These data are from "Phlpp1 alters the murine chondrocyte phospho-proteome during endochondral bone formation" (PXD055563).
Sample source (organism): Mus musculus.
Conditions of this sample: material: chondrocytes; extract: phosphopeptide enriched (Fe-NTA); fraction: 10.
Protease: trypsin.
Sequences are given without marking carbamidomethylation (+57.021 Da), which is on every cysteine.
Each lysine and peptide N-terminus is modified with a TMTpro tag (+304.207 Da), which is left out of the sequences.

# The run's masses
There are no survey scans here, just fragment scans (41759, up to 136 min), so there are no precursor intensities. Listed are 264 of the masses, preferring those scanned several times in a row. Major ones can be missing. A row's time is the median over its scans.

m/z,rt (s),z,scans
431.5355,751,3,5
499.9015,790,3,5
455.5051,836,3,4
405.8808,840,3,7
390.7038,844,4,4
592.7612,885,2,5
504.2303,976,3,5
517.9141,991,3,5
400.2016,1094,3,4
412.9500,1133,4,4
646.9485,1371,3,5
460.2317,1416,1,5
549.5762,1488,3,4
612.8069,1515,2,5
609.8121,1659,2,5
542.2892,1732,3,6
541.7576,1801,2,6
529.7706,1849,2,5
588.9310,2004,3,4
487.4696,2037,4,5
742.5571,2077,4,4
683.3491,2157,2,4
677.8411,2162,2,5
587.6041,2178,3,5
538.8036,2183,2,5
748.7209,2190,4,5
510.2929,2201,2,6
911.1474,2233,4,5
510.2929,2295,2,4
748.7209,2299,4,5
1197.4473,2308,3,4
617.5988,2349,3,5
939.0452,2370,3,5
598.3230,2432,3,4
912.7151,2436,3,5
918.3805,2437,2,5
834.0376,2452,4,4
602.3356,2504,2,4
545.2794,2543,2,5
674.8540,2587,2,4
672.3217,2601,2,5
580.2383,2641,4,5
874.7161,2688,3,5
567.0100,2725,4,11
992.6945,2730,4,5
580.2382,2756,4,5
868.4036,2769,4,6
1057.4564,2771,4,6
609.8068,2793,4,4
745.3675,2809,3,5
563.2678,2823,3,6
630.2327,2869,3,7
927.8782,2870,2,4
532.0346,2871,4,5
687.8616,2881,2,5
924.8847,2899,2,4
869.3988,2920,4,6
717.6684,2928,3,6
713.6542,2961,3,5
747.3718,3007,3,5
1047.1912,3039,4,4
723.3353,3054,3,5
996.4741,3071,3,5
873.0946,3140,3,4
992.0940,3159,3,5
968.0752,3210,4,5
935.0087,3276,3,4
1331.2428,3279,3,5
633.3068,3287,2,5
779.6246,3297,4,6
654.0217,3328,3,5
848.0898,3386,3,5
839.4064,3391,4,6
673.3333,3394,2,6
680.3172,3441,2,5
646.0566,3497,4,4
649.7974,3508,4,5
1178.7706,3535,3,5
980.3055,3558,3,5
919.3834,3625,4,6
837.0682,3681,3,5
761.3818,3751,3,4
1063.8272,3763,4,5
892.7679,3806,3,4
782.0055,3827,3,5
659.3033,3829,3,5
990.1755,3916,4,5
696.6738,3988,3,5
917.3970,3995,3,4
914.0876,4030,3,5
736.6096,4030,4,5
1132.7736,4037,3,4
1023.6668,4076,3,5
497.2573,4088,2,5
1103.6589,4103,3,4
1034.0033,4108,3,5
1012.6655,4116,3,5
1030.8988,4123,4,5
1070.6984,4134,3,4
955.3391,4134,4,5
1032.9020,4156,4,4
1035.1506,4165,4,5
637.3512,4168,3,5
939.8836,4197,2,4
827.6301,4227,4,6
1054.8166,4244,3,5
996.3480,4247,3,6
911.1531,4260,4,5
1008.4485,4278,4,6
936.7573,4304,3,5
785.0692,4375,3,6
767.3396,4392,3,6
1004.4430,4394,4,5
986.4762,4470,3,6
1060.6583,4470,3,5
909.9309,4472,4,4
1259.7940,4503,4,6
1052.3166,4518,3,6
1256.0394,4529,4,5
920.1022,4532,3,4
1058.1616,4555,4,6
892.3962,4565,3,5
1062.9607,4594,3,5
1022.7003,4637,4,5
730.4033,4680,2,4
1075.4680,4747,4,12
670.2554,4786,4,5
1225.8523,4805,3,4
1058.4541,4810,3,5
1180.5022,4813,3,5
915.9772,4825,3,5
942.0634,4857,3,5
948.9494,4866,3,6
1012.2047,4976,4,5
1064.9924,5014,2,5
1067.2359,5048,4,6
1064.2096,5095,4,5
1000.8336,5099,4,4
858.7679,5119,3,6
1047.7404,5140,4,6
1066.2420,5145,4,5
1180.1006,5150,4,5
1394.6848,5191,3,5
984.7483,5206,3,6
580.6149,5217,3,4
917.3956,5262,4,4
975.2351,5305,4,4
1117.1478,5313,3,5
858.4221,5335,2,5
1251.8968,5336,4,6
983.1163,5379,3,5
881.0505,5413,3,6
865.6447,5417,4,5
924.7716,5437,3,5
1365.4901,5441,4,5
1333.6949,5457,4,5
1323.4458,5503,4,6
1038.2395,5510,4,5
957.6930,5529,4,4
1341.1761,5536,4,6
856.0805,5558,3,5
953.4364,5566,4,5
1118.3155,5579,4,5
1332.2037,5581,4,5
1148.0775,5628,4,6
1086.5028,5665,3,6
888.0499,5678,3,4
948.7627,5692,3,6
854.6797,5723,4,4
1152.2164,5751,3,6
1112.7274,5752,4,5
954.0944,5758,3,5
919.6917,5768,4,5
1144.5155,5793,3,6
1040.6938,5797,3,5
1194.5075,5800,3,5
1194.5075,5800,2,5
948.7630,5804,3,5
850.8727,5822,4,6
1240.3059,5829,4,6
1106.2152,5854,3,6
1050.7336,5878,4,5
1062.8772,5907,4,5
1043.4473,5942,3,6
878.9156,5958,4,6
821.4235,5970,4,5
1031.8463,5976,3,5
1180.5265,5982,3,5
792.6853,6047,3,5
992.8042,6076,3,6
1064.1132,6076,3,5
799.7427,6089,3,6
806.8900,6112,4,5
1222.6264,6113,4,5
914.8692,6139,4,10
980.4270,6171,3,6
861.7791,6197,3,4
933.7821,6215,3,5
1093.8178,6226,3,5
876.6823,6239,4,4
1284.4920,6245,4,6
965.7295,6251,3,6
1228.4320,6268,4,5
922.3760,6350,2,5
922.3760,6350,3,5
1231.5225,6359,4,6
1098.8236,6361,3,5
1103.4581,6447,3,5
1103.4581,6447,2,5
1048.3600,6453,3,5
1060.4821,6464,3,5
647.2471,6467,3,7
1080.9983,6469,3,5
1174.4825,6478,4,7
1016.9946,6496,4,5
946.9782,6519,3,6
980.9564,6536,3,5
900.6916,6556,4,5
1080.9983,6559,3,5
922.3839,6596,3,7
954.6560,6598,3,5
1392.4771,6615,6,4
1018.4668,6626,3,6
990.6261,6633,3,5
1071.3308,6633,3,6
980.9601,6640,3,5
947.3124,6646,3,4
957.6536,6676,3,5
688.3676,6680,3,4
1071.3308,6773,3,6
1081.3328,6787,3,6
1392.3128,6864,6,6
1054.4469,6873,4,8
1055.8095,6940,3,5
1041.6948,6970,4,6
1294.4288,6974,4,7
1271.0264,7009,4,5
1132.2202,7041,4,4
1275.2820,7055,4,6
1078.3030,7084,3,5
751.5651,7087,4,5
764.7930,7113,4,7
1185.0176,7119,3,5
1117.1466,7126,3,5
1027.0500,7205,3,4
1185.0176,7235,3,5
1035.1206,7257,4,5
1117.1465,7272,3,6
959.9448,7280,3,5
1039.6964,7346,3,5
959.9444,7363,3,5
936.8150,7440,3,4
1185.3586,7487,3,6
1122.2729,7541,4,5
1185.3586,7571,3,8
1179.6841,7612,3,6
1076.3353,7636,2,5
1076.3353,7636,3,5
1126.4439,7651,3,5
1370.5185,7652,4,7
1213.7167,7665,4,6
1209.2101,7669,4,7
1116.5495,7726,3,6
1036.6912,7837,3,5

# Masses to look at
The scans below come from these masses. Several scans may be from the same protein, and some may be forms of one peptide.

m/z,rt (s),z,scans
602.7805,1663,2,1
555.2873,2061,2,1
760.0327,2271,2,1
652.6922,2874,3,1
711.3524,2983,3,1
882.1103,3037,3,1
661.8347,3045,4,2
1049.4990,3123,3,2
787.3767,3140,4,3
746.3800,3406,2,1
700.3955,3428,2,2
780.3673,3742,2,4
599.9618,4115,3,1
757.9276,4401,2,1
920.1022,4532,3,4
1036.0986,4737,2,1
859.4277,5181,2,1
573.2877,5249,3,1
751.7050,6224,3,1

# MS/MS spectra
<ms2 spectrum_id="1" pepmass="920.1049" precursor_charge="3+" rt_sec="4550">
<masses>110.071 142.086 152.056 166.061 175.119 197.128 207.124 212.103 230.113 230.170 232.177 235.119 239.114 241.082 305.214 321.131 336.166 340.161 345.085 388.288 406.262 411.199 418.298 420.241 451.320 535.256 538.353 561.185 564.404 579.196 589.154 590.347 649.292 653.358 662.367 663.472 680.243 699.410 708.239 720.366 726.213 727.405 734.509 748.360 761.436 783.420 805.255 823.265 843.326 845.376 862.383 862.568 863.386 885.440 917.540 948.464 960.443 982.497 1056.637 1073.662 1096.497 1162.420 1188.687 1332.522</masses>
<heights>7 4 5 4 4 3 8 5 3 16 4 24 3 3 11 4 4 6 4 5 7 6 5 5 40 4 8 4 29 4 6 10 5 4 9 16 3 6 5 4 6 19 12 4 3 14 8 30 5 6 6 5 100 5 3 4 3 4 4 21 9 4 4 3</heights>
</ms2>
Candidate: TY(ph)VDPHTY(ph)EDPNQAVLK
Posterior probability: 55%
Next best: TY(ph)VDPHT(ph)YEDPNQAVLK, probability 40%
From: Ephrin type-A receptor 2 (Epha2, Q03145)
Explained peaks (top candidate): immonium H (110.071); PH-CO internal (207.124); PN internal (212.103); PH internal (235.119); HT internal (239.114); whole tag (305.214); PHT internal (336.166); PNQ internal (340.161); TY(ph) internal (345.085); b(1) (406.262); PNQA internal (411.199); y(1) (451.320); y(2) (564.404); PHTY(ph) internal (579.196); TY(ph)ED internal (589.154); b(2) (649.292); y(3) (663.472); PHTY(ph)E internal (708.239); a(3) (720.366); y(4) (734.509); b(3) (748.360); PHTY(ph)ED internal (823.265); b(10)^2+ (843.326); b(4)-H2O (845.376); y(5) (862.568); b(4) (863.386); y(13)^2+ (948.464); b(5) (960.443); y(7)-NH3 (1056.637); y(7) (1073.662); y(8) (1188.687)

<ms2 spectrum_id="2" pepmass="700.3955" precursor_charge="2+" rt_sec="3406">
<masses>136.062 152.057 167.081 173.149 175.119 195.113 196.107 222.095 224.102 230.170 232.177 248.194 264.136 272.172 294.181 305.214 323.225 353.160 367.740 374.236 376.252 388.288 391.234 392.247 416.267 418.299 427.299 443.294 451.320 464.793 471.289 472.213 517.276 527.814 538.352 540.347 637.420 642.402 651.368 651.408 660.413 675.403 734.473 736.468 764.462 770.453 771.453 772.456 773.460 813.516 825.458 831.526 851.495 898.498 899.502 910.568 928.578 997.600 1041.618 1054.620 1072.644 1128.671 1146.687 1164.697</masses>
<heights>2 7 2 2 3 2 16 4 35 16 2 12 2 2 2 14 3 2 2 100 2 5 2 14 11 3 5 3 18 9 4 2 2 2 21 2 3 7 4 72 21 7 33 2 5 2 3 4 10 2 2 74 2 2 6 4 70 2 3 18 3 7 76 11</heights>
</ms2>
Candidate: S(ph)PPPVSK
Posterior probability: 99%
From: Serine/arginine-rich splicing factor 2 (Srsf2, Q62093)
Explained peaks: PP internal (195.113); PPV internal (294.181); whole tag (305.214); y(4)^2+ (367.740); PPPV internal (391.234); y(5)^2+ (416.267); y(1) (451.320); y(6)^2+ (464.793); b(2)-H3PO4 (471.289); b(1) (472.213); y(2) (538.352); y(3) (637.420); parent-H3PO4^2+ (651.408); y(4) (734.473); b(5)-H3PO4 (764.462); y(5)-H2O (813.516); y(5) (831.526); b(6)-H3PO4 (851.495); y(6)-H2O (910.568); y(6) (928.578)

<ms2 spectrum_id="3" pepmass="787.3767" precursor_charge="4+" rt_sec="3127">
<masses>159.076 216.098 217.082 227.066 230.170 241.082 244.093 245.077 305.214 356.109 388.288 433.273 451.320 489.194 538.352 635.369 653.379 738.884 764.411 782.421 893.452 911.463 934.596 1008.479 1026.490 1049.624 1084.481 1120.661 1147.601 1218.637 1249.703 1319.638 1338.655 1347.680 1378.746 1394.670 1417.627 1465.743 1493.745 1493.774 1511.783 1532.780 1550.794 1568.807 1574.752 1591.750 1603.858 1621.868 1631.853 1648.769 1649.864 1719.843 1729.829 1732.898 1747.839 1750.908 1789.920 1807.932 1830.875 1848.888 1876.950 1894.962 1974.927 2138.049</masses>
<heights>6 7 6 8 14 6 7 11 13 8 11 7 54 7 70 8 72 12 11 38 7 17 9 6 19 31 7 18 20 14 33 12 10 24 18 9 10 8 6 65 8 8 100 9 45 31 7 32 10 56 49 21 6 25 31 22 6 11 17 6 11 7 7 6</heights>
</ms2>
Candidate: QKS(ph)DAEEDGVTGSQDEEDSK
Posterior probability: 99%
From: Calnexin (Canx, P35564)
Explained peaks: TG internal (159.076); SQ internal (216.098); ED-CO internal (217.082); ED-H2O internal (227.066); QD internal (244.093); ED internal (245.077); whole tag (305.214); b(1) (433.273); y(1) (451.320); y(2) (538.352); y(3)-H2O (635.369); y(3) (653.379); y(4)-H2O (764.411); y(4) (782.421); y(5)-H2O (893.452); y(5) (911.463); b(3)-H3PO4 (934.596); y(6)-H2O (1008.479); y(6) (1026.490); b(4)-H3PO4 (1049.624); b(5)-H3PO4 (1120.661); b(4) (1147.601); b(5) (1218.637); b(6)-H3PO4 (1249.703); b(6) (1347.680); b(7)-H3PO4 (1378.746); b(8)-H3PO4 (1493.774); b(9)-H3PO4 (1550.794); b(8) (1591.750); b(9) (1648.769); b(10)-H3PO4 (1649.864); a(10) (1719.843); b(10)-H2O (1729.829); b(10) (1747.839); b(11)-H3PO4 (1750.908); b(12)-H3PO4 (1807.932); b(11)-H2O (1830.875); b(11) (1848.888); b(13)-H3PO4 (1894.962); b(13)-H2O (1974.927); b(15)-H3PO4 (2138.049)

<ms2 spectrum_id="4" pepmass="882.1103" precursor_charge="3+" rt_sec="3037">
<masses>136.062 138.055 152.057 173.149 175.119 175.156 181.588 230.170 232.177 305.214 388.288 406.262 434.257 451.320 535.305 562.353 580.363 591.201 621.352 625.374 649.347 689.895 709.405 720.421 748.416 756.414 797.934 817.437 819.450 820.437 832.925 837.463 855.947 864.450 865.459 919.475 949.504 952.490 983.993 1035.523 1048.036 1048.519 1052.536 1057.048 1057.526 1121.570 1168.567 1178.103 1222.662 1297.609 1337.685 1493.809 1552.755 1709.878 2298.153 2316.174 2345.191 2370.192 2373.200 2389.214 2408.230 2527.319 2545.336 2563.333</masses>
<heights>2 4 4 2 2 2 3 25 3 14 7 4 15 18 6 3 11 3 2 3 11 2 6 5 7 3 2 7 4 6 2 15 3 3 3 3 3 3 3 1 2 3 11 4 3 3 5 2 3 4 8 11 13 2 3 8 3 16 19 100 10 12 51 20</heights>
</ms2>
Candidate: ETNVS(ph)KEDTDQEEK
Posterior probability: 99%
From: PC4 and SFRS1-interacting protein (Psip1, Q99JF8)
Explained peaks: whole tag (305.214); a(1) (406.262); b(1) (434.257); y(1) (451.320); b(2) (535.305); y(2)-H2O (562.353); y(2) (580.363); a(3) (621.352); b(6)-H3PO4^2+ (625.374); b(3) (649.347); b(7)-H3PO4^2+ (689.895); y(3) (709.405); a(4) (720.421); b(4) (748.416); b(9)-H3PO4^2+ (797.934); b(5)-H3PO4 (817.437); y(4)-H2O (819.450); y(4)-NH3 (820.437); y(4) (837.463); y(9)^2+ (865.459); b(11)-H3PO4^2+ (919.475); y(11)-H3PO4^2+ (949.504); y(5) (952.490); b(12)-H3PO4^2+ (983.993); y(6)-H2O (1035.523); b(13)-H3PO4^2+ (1048.519); y(13)-H3PO4^2+ (1057.048); y(7) (1168.567); y(8) (1297.609); b(8)-H3PO4 (1493.809); b(10)-H3PO4 (1709.878)

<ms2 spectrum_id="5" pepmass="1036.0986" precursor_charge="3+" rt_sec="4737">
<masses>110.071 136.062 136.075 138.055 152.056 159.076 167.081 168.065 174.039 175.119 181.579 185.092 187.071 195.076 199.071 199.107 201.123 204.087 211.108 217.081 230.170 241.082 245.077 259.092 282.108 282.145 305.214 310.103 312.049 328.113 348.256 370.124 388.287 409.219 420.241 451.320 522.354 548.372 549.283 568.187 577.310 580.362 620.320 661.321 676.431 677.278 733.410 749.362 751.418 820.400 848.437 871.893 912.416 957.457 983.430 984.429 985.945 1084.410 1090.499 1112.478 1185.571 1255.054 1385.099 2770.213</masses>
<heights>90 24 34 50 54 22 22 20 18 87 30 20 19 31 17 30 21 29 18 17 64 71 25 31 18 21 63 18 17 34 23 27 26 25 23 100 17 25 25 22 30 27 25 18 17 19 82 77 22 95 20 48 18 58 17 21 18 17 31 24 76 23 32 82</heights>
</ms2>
Candidate: DEAEAHIDY(ph)EENFPDDRS(ph)VSFR isolated at M+1
Posterior probability: 95%
From: Sushi domain containing 5 (Susd5, G3UW60)
Explained peaks: immonium H (110.071); immonium Y (136.075); y(1) (175.119); whole tag (305.214); PDD internal (328.113); y(3) (409.219); b(1) (420.241); b(2) (549.283); y(5)-H3PO4 (577.310); b(3) (620.320); y(11)-H3PO4^2+ (661.321); y(6)-H3PO4 (733.410); b(4) (749.362); b(5) (820.400); y(7)-H3PO4 (848.437); b(6) (957.457); b(8) (1185.571)

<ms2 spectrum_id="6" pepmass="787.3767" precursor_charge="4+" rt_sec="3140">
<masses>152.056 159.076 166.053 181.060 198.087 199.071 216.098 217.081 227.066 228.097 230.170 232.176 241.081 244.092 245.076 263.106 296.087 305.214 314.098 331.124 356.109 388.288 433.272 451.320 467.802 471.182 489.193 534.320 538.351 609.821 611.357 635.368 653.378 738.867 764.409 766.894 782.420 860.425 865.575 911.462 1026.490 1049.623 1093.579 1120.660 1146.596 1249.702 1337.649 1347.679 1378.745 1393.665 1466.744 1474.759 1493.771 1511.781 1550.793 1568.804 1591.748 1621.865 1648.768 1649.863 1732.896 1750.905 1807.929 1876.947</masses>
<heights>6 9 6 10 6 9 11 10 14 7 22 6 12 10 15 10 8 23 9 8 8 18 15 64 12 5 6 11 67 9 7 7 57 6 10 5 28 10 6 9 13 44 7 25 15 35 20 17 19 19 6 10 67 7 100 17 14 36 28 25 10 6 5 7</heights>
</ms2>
Same precursor as scan 3 and at about the same time. Shared peaks include scan 3's b(8), b(9), y(1), y(2), y(3), y(4), y(5) and y(6).
Candidate: QKS(ph)DAEEDGVTGSQDEEDSK
Posterior probability: 99%
From: Calnexin (Canx, P35564)
Explained peaks: TG internal (159.076); SQ-H2O internal (198.087); SQ internal (216.098); ED-CO internal (217.081); ED-H2O internal (227.066); QD internal (244.092); ED internal (245.076); whole tag (305.214); SQD internal (331.124); b(1) (433.272); y(1) (451.320); b(3)-H3PO4^2+ (467.802); y(2) (538.351); b(5)^2+ (609.821); y(3)-H2O (635.368); y(3) (653.378); b(7)^2+ (738.867); y(4)-H2O (764.409); y(4) (782.420); b(2) (865.575); y(5) (911.462); y(6) (1026.490); b(4)-H3PO4 (1049.623); b(5)-H3PO4 (1120.660); b(6)-H3PO4 (1249.702); b(6) (1347.679); b(7)-H3PO4 (1378.745); b(8)-H3PO4 (1493.771); b(9)-H3PO4 (1550.793); b(8) (1591.748); b(9) (1648.768); b(10)-H3PO4 (1649.863); b(11)-H3PO4 (1750.905); b(12)-H3PO4 (1807.929)

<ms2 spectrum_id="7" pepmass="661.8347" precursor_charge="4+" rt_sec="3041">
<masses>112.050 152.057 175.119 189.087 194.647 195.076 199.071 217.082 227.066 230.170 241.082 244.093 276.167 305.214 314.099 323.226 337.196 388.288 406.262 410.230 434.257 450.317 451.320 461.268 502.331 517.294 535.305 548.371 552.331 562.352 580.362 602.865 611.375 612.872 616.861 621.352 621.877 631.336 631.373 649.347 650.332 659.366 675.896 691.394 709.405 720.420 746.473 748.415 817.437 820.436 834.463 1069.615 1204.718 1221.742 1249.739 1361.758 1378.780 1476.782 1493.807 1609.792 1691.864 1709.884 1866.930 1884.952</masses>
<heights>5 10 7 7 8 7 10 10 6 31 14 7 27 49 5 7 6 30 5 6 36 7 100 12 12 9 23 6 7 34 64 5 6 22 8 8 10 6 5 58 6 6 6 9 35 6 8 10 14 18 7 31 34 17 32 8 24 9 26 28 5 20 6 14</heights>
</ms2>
Same neutral mass as scan 4, at another charge and at about the same time. The peaks in common include that scan's b(1), b(2), b(3), b(4), y(1), y(2) and y(3).
Candidate: ETNVS(ph)KEDTDQEEK
Posterior probability: 85%
Next best: ETNVSKEDT(ph)DQEEK, probability 15%
From: PC4 and SFRS1-interacting protein (Psip1, Q99JF8)
Explained peaks (top candidate): DT-CO internal (189.087); DT-H2O internal (199.071); DT internal (217.082); DQ internal (244.093); whole tag (305.214); a(1) (406.262); y(4)-H2O^2+ (410.230); b(1) (434.257); y(1) (451.320); b(2)-H2O (517.294); b(2) (535.305); y(2)-H2O (562.352); y(2) (580.362); a(3) (621.352); b(3)-H2O (631.336); b(3) (649.347); y(3)-H2O (691.394); y(3) (709.405); a(4) (720.420); b(4) (748.415); b(5)-H3PO4 (817.437); y(4)-NH3 (820.436); b(6)-H3PO4 (1249.739); b(7)-H3PO4 (1378.780); b(8)-H3PO4 (1493.807); b(10)-H3PO4 (1709.884)

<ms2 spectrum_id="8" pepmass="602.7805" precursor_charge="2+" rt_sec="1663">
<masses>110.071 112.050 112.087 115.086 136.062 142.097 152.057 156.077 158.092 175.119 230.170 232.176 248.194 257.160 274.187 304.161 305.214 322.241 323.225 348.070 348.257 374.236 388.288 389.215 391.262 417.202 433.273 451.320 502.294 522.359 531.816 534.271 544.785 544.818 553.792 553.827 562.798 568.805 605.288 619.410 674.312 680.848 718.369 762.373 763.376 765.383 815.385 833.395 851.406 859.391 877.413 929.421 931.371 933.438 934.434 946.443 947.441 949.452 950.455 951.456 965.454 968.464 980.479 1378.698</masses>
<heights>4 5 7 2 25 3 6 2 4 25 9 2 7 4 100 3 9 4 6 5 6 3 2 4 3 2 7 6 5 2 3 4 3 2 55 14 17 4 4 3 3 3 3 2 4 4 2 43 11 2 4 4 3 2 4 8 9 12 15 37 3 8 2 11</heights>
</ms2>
Candidate: QS(ph)SEDVR
Posterior probability: 98%
From: Ephrin type-A receptor 2 (Epha2, Q03145)
Explained peaks: immonium R-NH3 (112.087); y(1)-NH3 (158.092); y(1) (175.119); y(2)-NH3 (257.160); y(2) (274.187); whole tag (305.214); y(3) (389.215); b(1) (433.273); b(2)-H3PO4 (502.294); parent-H3PO4^2+ (553.792); y(5) (605.288); y(6)-H3PO4 (674.312); b(4)-H3PO4 (718.369); b(5)-H3PO4 (833.395); b(5) (931.371)

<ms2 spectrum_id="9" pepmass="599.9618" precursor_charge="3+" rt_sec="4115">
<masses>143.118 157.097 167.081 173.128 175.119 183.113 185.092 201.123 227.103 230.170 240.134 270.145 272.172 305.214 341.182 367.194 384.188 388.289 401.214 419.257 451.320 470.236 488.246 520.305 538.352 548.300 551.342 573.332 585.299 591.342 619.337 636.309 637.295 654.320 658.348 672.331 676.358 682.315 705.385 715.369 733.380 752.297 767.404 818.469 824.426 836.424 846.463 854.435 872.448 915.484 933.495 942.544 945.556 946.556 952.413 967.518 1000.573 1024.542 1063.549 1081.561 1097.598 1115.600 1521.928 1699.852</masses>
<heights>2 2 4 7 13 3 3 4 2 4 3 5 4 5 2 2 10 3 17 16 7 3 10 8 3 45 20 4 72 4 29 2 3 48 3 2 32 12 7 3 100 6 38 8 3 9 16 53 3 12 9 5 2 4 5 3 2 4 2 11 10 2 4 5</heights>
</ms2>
Candidate: NEAGGLSLS(ph)PSPER
Posterior probability: 99%
From: Scavenger receptor class F member 2 (Scarf2, P59222)
Explained peaks: PS-CO internal (157.097); PS-H2O internal (167.081); LS-CO internal (173.128); y(1) (175.119); LS-H2O internal (183.113); PS internal (185.092); LS internal (201.123); PE internal (227.103); whole tag (305.214); y(3)-NH3 (384.188); y(3) (401.214); b(1) (419.257); y(4)-H2O (470.236); y(4) (488.246); a(2) (520.305); b(2) (548.300); y(5) (585.299); a(3) (591.342); b(3) (619.337); y(6)-H3PO4 (654.320); b(4)-H2O (658.348); b(4) (676.358); a(5) (705.385); b(5)-H2O (715.369); b(5) (733.380); y(6) (752.297); y(7)-H3PO4 (767.404); a(6) (818.469); b(6) (846.463); y(8)-H3PO4 (854.435); b(7)-H2O (915.484); b(7) (933.495); y(8) (952.413); y(9)-H3PO4 (967.518); y(10)-H3PO4 (1024.542); y(11)-H3PO4 (1081.561); b(9)-H3PO4 (1115.600)

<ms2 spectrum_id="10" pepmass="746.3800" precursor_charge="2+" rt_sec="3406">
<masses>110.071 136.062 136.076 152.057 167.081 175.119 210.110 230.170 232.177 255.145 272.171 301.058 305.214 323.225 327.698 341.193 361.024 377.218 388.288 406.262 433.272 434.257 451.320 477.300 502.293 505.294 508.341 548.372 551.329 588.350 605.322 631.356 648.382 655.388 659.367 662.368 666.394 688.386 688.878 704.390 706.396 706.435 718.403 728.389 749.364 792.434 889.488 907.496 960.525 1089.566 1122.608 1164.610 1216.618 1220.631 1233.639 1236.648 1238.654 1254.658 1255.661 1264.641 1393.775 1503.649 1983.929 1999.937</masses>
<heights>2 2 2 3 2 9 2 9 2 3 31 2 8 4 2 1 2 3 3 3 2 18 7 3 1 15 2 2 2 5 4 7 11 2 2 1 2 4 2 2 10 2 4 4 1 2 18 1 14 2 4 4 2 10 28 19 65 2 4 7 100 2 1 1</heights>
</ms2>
Candidate: EAPGSPPLS(ph)PR
Posterior probability: 65%
Next best: EAPGS(ph)PPLSPR, probability 30%
From: B-cell CLL/lymphoma 9-like protein (Bcl9l, Q67FY2)
Explained peaks (top candidate): y(1) (175.119); y(2)-NH3 (255.145); y(2) (272.171); whole tag (305.214); y(3)-H3PO4 (341.193); a(1) (406.262); b(1) (434.257); a(2) (477.300); b(2) (505.294); y(5)-H3PO4 (551.329); y(6)-H3PO4 (648.382); b(4) (659.367); b(5)-H2O (728.389); y(8)-H3PO4 (792.434); y(9)-H3PO4 (889.488); y(10)-H3PO4 (960.525); b(9)-H3PO4 (1122.608)

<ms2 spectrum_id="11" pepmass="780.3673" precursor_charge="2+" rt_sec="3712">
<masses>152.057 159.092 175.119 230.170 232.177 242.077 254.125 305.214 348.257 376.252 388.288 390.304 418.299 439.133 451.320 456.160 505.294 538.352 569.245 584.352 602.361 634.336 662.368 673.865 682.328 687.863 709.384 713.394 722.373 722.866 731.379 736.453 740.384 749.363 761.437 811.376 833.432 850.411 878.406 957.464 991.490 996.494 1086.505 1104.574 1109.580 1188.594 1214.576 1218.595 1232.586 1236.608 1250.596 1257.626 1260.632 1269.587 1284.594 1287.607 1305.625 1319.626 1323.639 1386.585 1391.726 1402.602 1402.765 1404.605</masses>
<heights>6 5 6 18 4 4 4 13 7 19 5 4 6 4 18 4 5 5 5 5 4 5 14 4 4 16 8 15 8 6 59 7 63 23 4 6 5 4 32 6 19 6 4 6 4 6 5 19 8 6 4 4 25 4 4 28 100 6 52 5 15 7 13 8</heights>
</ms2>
Candidate: AEEDEILNRS(ph)
Posterior probability: 99%
From: Calnexin (Canx, P35564)
Explained peaks: whole tag (305.214); a(1) (348.257); b(1) (376.252); y(3)-NH3 (439.133); y(3) (456.160); b(2) (505.294); y(4) (569.245); y(5)-H3PO4 (584.352); b(3) (634.336); y(5) (682.328); b(9)^2+ (687.863); y(6)-H3PO4 (713.394); parent-H3PO4^2+ (731.379); b(4) (749.363); y(6) (811.376); a(5) (850.411); b(5) (878.406); y(8)-H3PO4 (957.464); b(6) (991.490); y(9)-H3PO4 (1086.505); b(7) (1104.574)

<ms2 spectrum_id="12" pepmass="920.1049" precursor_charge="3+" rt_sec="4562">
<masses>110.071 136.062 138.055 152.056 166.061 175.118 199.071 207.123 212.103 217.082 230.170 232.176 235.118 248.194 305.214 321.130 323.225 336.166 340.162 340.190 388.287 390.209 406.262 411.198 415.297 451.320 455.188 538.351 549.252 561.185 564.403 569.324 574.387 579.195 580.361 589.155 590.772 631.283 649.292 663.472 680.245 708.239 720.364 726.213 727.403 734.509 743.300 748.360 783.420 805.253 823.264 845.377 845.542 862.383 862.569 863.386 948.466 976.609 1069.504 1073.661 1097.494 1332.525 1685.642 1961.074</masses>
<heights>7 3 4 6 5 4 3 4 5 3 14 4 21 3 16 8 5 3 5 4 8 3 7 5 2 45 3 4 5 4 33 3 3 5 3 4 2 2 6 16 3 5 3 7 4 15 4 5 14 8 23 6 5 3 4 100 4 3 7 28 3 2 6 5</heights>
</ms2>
Candidate: TY(ph)VDPHT(ph)YEDPNQAVLK
Posterior probability: 75%
Next best: TY(ph)VDPHTY(ph)EDPNQAVLK, probability 25%
From: Ephrin type-A receptor 2 (Epha2, Q03145)
Explained peaks (top candidate): immonium H (110.071); PH-CO internal (207.123); PN internal (212.103); PH internal (235.118); whole tag (305.214); PNQ internal (340.162); b(1) (406.262); PNQA internal (411.198); y(1) (451.320); DPNQ internal (455.188); b(6)^2+ (549.252); y(2) (564.403); PHT(ph)Y internal (579.195); T(ph)YED internal (589.155); b(7)-H3PO4^2+ (590.772); b(2)-H2O (631.283); b(2) (649.292); y(3) (663.472); PHT(ph)YE internal (708.239); a(3) (720.364); y(4) (734.509); b(3) (748.360); PHT(ph)YED internal (823.264); b(4)-H2O (845.377); y(5)-NH3 (845.542); y(5) (862.569); b(4) (863.386); y(13)^2+ (948.466); y(6) (976.609); a(6) (1069.504); y(7) (1073.661); b(6) (1097.494); b(10) (1685.642)

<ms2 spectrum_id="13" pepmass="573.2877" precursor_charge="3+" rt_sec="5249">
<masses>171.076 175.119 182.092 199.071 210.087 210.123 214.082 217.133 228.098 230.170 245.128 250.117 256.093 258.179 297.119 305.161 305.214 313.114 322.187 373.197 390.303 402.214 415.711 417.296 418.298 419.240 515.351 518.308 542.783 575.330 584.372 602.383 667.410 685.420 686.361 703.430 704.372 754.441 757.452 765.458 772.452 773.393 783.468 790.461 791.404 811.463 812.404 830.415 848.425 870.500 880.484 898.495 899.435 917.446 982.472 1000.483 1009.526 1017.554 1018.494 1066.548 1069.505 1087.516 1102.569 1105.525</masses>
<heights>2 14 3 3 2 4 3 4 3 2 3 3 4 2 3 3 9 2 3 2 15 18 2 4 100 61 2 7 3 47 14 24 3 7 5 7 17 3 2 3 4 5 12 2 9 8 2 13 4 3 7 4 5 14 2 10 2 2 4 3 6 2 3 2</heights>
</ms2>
Candidate: LPSTSGS(ph)EGVPFR
Posterior probability: 65%
Next best: LPSTS(ph)GSEGVPFR, probability 30%
From: Ephrin type-A receptor 2 (Epha2, Q03145)
Explained peaks (top candidate): y(1) (175.119); y(3)^2+ (210.123); PF-CO internal (217.133); PF internal (245.128); y(2)-NH3 (305.161); whole tag (305.214); y(2) (322.187); a(1) (390.303); y(3)-NH3 (402.214); y(8)-H3PO4^2+ (415.711); b(1) (418.298); y(3) (419.240); b(2) (515.351); y(4) (518.308); y(5) (575.330); b(3)-H2O (584.372); b(3) (602.383); b(4)-H2O (685.420); y(6)-H2O (686.361); b(4) (703.430); y(6) (704.372); b(5)-H2O (772.452); y(7)-H3PO4 (773.393); b(5) (790.461); y(8)-H3PO4 (830.415); y(9)-H3PO4 (917.446); y(10)-H3PO4 (1018.494); b(9)-H3PO4 (1102.569); y(11)-H3PO4 (1105.525)

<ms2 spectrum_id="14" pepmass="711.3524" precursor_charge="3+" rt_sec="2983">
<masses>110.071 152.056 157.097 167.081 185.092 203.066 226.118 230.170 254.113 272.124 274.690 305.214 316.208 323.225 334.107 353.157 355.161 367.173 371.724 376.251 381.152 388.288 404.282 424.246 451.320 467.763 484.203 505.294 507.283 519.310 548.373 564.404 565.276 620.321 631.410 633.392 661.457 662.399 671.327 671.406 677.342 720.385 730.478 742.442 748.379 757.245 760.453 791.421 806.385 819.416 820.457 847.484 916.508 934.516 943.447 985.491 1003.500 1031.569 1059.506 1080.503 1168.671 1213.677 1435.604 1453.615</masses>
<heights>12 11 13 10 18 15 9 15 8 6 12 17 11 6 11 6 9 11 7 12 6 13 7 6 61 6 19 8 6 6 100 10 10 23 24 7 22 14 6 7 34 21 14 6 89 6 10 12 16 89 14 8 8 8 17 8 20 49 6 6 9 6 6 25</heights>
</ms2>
Candidate: AEDGAAPSPSSET(ph)PK
Posterior probability: 98%
From: Myristoylated alanine-rich C-kinase substrate (Marcks, P26645)
Explained peaks: PS-CO internal (157.097); PS-H2O internal (167.081); PS internal (185.092); SPS-H2O internal (254.113); SPS internal (272.124); y(2)^2+ (274.690); whole tag (305.214); y(3)-H3PO4^2+ (316.208); b(1) (376.251); y(5)-H3PO4^2+ (424.246); y(1) (451.320); y(6)-H3PO4^2+ (467.763); b(2) (505.294); y(2) (548.373); y(7)^2+ (565.276); b(3) (620.321); y(3)-H3PO4 (631.410); b(4) (677.342); a(5) (720.385); b(5) (748.379); y(4)-H3PO4 (760.453); a(6) (791.421); b(6) (819.416); y(5)-H3PO4 (847.484); y(6)-H3PO4 (934.516); b(8)-H2O (985.491); b(8) (1003.500); y(7)-H3PO4 (1031.569)

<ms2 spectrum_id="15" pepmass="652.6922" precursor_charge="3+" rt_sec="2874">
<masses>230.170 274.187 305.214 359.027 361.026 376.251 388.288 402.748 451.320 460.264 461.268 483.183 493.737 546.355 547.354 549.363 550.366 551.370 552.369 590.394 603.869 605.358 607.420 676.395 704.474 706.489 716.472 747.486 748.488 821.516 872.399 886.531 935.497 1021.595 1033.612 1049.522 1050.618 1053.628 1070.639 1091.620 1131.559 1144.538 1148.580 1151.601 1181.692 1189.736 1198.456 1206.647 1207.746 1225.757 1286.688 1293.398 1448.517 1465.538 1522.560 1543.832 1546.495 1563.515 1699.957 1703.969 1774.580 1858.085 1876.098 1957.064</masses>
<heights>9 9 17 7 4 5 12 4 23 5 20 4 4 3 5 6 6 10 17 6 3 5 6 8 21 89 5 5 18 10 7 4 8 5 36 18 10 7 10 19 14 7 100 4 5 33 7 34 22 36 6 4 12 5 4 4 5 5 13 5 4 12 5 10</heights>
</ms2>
Candidate: AAASAPAPET(ph)PRK isolated at M+1
Posterior probability: 80%
Next best: anything else, probability 20%
From: Scavenger receptor class F member 2 (Scarf2, P59222), if the peptide is right
Explained peaks: whole tag (305.214); b(1) (376.251); y(1) (451.320); y(2)-NH3 (590.394); b(4) (605.358); y(2) (607.420); b(5) (676.395); y(3) (704.474); y(8)-H3PO4 (1181.692)

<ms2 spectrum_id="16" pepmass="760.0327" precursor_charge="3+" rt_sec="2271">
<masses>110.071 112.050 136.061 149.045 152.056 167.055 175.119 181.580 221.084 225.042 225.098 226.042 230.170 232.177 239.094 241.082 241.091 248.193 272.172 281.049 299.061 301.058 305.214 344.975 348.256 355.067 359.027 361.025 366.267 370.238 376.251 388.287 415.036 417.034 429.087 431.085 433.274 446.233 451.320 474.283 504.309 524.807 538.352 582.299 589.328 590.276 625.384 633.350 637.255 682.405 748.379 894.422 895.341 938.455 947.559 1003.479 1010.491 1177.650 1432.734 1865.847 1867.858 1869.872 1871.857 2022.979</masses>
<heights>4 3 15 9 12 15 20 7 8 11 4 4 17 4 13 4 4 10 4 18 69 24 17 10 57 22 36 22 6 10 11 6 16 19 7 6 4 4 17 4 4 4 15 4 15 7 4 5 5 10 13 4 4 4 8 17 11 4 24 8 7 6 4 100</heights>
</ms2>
Candidate: AQEDAS(ph)DETPKQDR
Posterior probability: 99%
From: Sushi domain containing 5 (Susd5, G3UW60)
Explained peaks: y(1) (175.119); whole tag (305.214); a(1) (348.256); b(1) (376.251); y(5)^2+ (474.283); b(2) (504.309); y(6)^2+ (524.807); y(7)^2+ (589.328); b(3) (633.350); b(4) (748.379); y(5) (947.559); y(7) (1177.650); y(10)-H3PO4 (1432.734)

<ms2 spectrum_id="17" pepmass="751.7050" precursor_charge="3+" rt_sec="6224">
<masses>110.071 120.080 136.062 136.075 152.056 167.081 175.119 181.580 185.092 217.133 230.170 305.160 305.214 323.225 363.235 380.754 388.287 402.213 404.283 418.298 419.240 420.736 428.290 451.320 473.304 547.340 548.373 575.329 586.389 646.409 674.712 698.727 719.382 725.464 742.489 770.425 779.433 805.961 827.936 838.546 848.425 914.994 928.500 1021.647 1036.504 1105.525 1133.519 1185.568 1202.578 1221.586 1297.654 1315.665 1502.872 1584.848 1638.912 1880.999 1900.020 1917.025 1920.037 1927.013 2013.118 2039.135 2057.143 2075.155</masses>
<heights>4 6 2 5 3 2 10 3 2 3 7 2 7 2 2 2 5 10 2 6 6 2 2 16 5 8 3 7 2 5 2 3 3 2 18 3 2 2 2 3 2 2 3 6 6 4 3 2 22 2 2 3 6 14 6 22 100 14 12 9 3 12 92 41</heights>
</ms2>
Candidate: VS(ph)IRLPS(ph)TSGSEGVPFR
Posterior probability: 90%
From: Ephrin type-A receptor 2 (Epha2, Q03145)
Explained peaks: immonium F (120.080); y(1) (175.119); y(2)-NH3 (305.160); whole tag (305.214); y(3)-NH3 (402.213); b(1) (404.283); y(3) (419.240); b(4)^2+ (420.736); b(5)-H3PO4^2+ (428.290); b(2)-H3PO4 (473.304); y(5) (575.329); b(3)-H3PO4 (586.389); b(4)-H3PO4 (742.489); y(8) (848.425); y(10) (1036.504); y(11)-H3PO4 (1105.525); y(12)-H3PO4 (1202.578); y(13)-H3PO4 (1315.665); y(15)-H3PO4 (1584.848)

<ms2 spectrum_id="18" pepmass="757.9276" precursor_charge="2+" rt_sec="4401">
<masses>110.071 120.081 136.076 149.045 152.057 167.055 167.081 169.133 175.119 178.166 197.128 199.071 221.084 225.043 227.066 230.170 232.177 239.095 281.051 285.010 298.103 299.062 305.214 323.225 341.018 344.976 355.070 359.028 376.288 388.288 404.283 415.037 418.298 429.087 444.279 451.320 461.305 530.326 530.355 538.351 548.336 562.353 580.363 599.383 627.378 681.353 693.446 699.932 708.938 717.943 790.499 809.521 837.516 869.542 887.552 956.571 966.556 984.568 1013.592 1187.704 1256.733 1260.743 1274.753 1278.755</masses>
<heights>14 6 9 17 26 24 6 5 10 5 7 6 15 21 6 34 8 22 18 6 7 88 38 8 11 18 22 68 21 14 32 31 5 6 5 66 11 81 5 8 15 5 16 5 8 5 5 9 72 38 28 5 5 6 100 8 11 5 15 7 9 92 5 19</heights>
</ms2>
Candidate: VGS(ph)PPLEK
Posterior probability: 99%
From: Trifunctional enzyme subunit beta, mitochondrial (Hadhb, Q99JY0)
Explained peaks: whole tag (305.214); a(1) (376.288); b(1) (404.283); y(5)^2+ (444.279); y(1) (451.320); b(2) (461.305); b(3)-H3PO4 (530.326); y(2)-H2O (562.353); y(2) (580.363); b(4)-H3PO4 (627.378); y(3) (693.446); parent-H3PO4^2+ (708.938); y(4) (790.499); b(6)-H3PO4 (837.516); y(5)-H2O (869.542); y(5) (887.552); y(6)-H3PO4 (956.571); b(7)-H3PO4 (966.556); y(7)-H3PO4 (1013.592)

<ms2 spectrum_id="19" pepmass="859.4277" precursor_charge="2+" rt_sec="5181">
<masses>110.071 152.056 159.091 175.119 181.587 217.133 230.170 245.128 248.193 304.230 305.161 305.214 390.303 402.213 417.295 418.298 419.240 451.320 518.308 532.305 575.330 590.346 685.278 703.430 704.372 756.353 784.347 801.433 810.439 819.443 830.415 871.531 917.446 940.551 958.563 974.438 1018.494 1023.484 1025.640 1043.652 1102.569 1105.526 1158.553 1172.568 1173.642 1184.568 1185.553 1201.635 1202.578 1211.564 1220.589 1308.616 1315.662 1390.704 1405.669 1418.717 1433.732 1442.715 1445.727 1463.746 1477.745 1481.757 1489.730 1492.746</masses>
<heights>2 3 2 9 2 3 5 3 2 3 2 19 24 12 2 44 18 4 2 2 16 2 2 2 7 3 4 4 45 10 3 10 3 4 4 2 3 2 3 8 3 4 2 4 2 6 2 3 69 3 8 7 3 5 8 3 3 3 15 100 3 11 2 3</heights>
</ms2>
Compared with scan 17, the neutral mass is about 535.25 Da lighter. The peaks in common include that scan's y(1), y(3) and y(5).
Candidate: LPSTSGS(ph)EGVPFR
Posterior probability: 55%
Next best: LPSTS(ph)GSEGVPFR, probability 40%
From: Ephrin type-A receptor 2 (Epha2, Q03145)
Explained peaks (top candidate): y(1) (175.119); PF-CO internal (217.133); PF internal (245.128); y(2)-NH3 (305.161); whole tag (305.214); a(1) (390.303); y(3)-NH3 (402.213); b(1) (418.298); y(3) (419.240); y(4) (518.308); y(5) (575.330); b(4) (703.430); y(6) (704.372); parent-H3PO4^2+ (810.439); y(8)-H3PO4 (830.415); y(9)-H3PO4 (917.446); y(10)-H3PO4 (1018.494); b(9)-H3PO4 (1102.569); y(11)-H3PO4 (1105.526); b(10)-H3PO4 (1201.635); y(12)-H3PO4 (1202.578)

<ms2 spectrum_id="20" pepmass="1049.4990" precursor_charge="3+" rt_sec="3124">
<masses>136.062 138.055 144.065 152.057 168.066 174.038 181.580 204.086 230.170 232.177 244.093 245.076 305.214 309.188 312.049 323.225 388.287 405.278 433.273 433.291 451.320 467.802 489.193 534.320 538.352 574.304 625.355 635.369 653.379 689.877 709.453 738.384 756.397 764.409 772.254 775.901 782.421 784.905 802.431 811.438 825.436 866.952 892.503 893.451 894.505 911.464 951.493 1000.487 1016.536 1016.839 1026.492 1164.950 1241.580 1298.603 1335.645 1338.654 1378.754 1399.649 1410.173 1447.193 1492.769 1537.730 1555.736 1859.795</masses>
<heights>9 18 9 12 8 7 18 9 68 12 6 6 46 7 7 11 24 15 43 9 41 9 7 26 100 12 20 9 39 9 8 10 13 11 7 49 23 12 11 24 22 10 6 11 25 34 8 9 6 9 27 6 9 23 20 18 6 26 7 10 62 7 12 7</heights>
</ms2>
The same neutral mass as scan 3, in a different charge state and at about the same time. Recurring here: that scan's b(1), y(1), y(2), y(3), y(4), y(5) and y(6).
Candidate: QKS(ph)DAEEDGVTGSQDEEDSK
Posterior probability: 99%
From: Calnexin (Canx, P35564)
Explained peaks: QD internal (244.093); ED internal (245.076); whole tag (305.214); a(1) (405.278); b(1) (433.273); b(2)^2+ (433.291); y(1) (451.320); b(3)-H3PO4^2+ (467.802); y(2) (538.352); b(4)^2+ (574.304); b(6)-H3PO4^2+ (625.355); y(3)-H2O (635.369); y(3) (653.379); b(7)-H3PO4^2+ (689.877); y(4)-H2O (764.409); b(9)-H3PO4^2+ (775.901); y(4) (782.421); b(10)-H3PO4^2+ (825.436); y(5)-H2O (893.451); y(5) (911.464); parent-H3PO4^3+ (1016.839); y(6) (1026.492); y(8) (1241.580); y(9) (1298.603); b(7)-H3PO4 (1378.754); y(10) (1399.649); y(12)-H2O (1537.730); y(12) (1555.736)

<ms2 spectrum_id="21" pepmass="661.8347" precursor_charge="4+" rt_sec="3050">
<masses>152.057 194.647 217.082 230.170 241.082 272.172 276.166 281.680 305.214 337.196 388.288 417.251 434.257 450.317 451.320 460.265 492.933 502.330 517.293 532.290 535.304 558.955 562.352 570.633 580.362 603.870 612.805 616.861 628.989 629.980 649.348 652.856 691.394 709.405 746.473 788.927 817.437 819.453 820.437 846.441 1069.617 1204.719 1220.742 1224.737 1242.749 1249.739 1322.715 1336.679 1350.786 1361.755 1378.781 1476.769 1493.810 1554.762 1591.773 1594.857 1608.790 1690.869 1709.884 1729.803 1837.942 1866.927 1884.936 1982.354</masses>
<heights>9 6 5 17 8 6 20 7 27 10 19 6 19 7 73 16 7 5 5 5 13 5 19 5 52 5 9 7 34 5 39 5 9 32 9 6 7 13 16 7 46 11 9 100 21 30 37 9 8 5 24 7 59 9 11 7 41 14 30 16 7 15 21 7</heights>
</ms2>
The same precursor as scan 7 and at about the same time. Shared peaks include that scan's b(1), b(2), b(3), y(1), y(2) and y(3).
Candidate: ETNVS(ph)KEDTDQEEK
Posterior probability: 95%
From: PC4 and SFRS1-interacting protein (Psip1, Q99JF8)
Explained peaks: DT internal (217.082); y(2)-H2O^2+ (281.680); whole tag (305.214); b(1) (434.257); y(1) (451.320); b(2)-H2O (517.293); b(2) (535.304); y(2)-H2O (562.352); y(2) (580.362); b(3) (649.348); y(3)-H2O (691.394); y(3) (709.405); b(5)-H3PO4 (817.437); y(4)-H2O (819.453); y(4)-NH3 (820.437); b(6)-H3PO4 (1249.739); b(7)-H3PO4 (1378.781); b(7) (1476.769); b(8)-H3PO4 (1493.810); b(8) (1591.773); b(9)-H3PO4 (1594.857); b(10)-H3PO4 (1709.884); b(11)-H3PO4 (1837.942)

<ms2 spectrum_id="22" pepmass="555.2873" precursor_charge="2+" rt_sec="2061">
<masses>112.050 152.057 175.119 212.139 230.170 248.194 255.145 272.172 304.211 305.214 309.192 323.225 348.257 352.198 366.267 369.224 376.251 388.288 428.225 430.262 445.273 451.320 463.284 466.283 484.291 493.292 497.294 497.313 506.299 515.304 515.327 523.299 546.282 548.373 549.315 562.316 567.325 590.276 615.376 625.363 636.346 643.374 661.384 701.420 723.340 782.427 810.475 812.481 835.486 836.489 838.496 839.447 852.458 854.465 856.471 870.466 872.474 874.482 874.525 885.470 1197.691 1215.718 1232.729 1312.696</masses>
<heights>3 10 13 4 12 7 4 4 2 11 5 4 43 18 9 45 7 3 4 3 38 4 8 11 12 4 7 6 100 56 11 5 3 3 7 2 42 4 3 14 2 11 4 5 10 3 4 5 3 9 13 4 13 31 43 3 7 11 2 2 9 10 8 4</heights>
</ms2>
Candidate: AS(ph)PTPPR
Posterior probability: 99%
From: Scavenger receptor class F member 2 (Scarf2, P59222) (or a close relative)
Explained peaks: y(1) (175.119); y(2)-NH3 (255.145); y(2) (272.172); whole tag (305.214); a(1) (348.257); y(3)-NH3 (352.198); y(3) (369.224); b(1) (376.251); b(2)-H3PO4 (445.273); parent-H3PO4^2+ (506.299); parent-H2O^2+ (546.282); y(5)-H2O (549.315); y(5) (567.325); y(6)-H3PO4 (636.346); b(4)-H3PO4 (643.374); b(4)-H2O (723.340)

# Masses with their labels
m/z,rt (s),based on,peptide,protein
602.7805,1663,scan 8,QS(ph)SEDVR,Epha2
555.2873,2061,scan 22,AS(ph)PTPPR,Scarf2 (or a close relative)
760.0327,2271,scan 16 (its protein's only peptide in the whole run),AQEDAS(ph)DETPKQDR,Susd5 (rests on one peptide)
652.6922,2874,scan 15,AAASAPAPET(ph)PRK isolated at M+1 (uncertain),"Scarf2, if the peptide is right"
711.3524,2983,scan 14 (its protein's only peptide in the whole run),AEDGAAPSPSSET(ph)PK,Marcks (rests on one peptide)
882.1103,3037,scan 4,ETNVS(ph)KEDTDQEEK,Psip1
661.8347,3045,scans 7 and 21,ETNVS(ph)KEDTDQEEK,Psip1
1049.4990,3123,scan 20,QKS(ph)DAEEDGVTGSQDEEDSK,Canx
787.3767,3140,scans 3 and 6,QKS(ph)DAEEDGVTGSQDEEDSK,Canx
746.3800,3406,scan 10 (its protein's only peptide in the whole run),EAPGSPPLS(ph)PR (site uncertain),Bcl9l (rests on one peptide)
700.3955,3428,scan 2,S(ph)PPPVSK,Srsf2
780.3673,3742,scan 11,AEEDEILNRS(ph),Canx
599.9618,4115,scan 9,NEAGGLSLS(ph)PSPER,Scarf2
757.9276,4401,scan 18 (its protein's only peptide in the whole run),VGS(ph)PPLEK,Hadhb (rests on one peptide)
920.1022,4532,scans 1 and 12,TY(ph)VDPHT(ph)YEDPNQAVLK (site uncertain),Epha2
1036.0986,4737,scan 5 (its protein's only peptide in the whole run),DEAEAHIDY(ph)EENFPDDRS(ph)VSFR isolated at M+1,Susd5 (rests on one peptide)
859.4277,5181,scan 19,LPSTSGS(ph)EGVPFR (site uncertain),Epha2
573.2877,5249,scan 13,LPSTSGS(ph)EGVPFR (site uncertain),Epha2
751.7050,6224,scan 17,VS(ph)IRLPS(ph)TSGSEGVPFR,Epha2

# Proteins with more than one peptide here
- Scans 1, 8, 12, 13, 17 and 19: 4 peptides of Ephrin type-A receptor 2 (Epha2, Q03145). These scans cover residues 570-576, 588-604 and 892-908 of its 977 residues.
- Scans 3, 6, 11 and 20: 2 peptides of Calnexin (Canx, P35564). These scans cover residues 551-570 and 573-582 of its 591 residues.
- Scans 5 and 16: 2 peptides of Sushi domain containing 5 (Susd5, G3UW60). These scans cover residues 196-217 and 232-245 of its 619 residues.
- Scans 9 and 22: 2 peptides of Scavenger receptor class F member 2 (Scarf2, P59222). These scans cover residues 630-643 and 709-715 of its 833 residues. 1 of the peptides could also come from a close relative. Scan 15 may belong here too.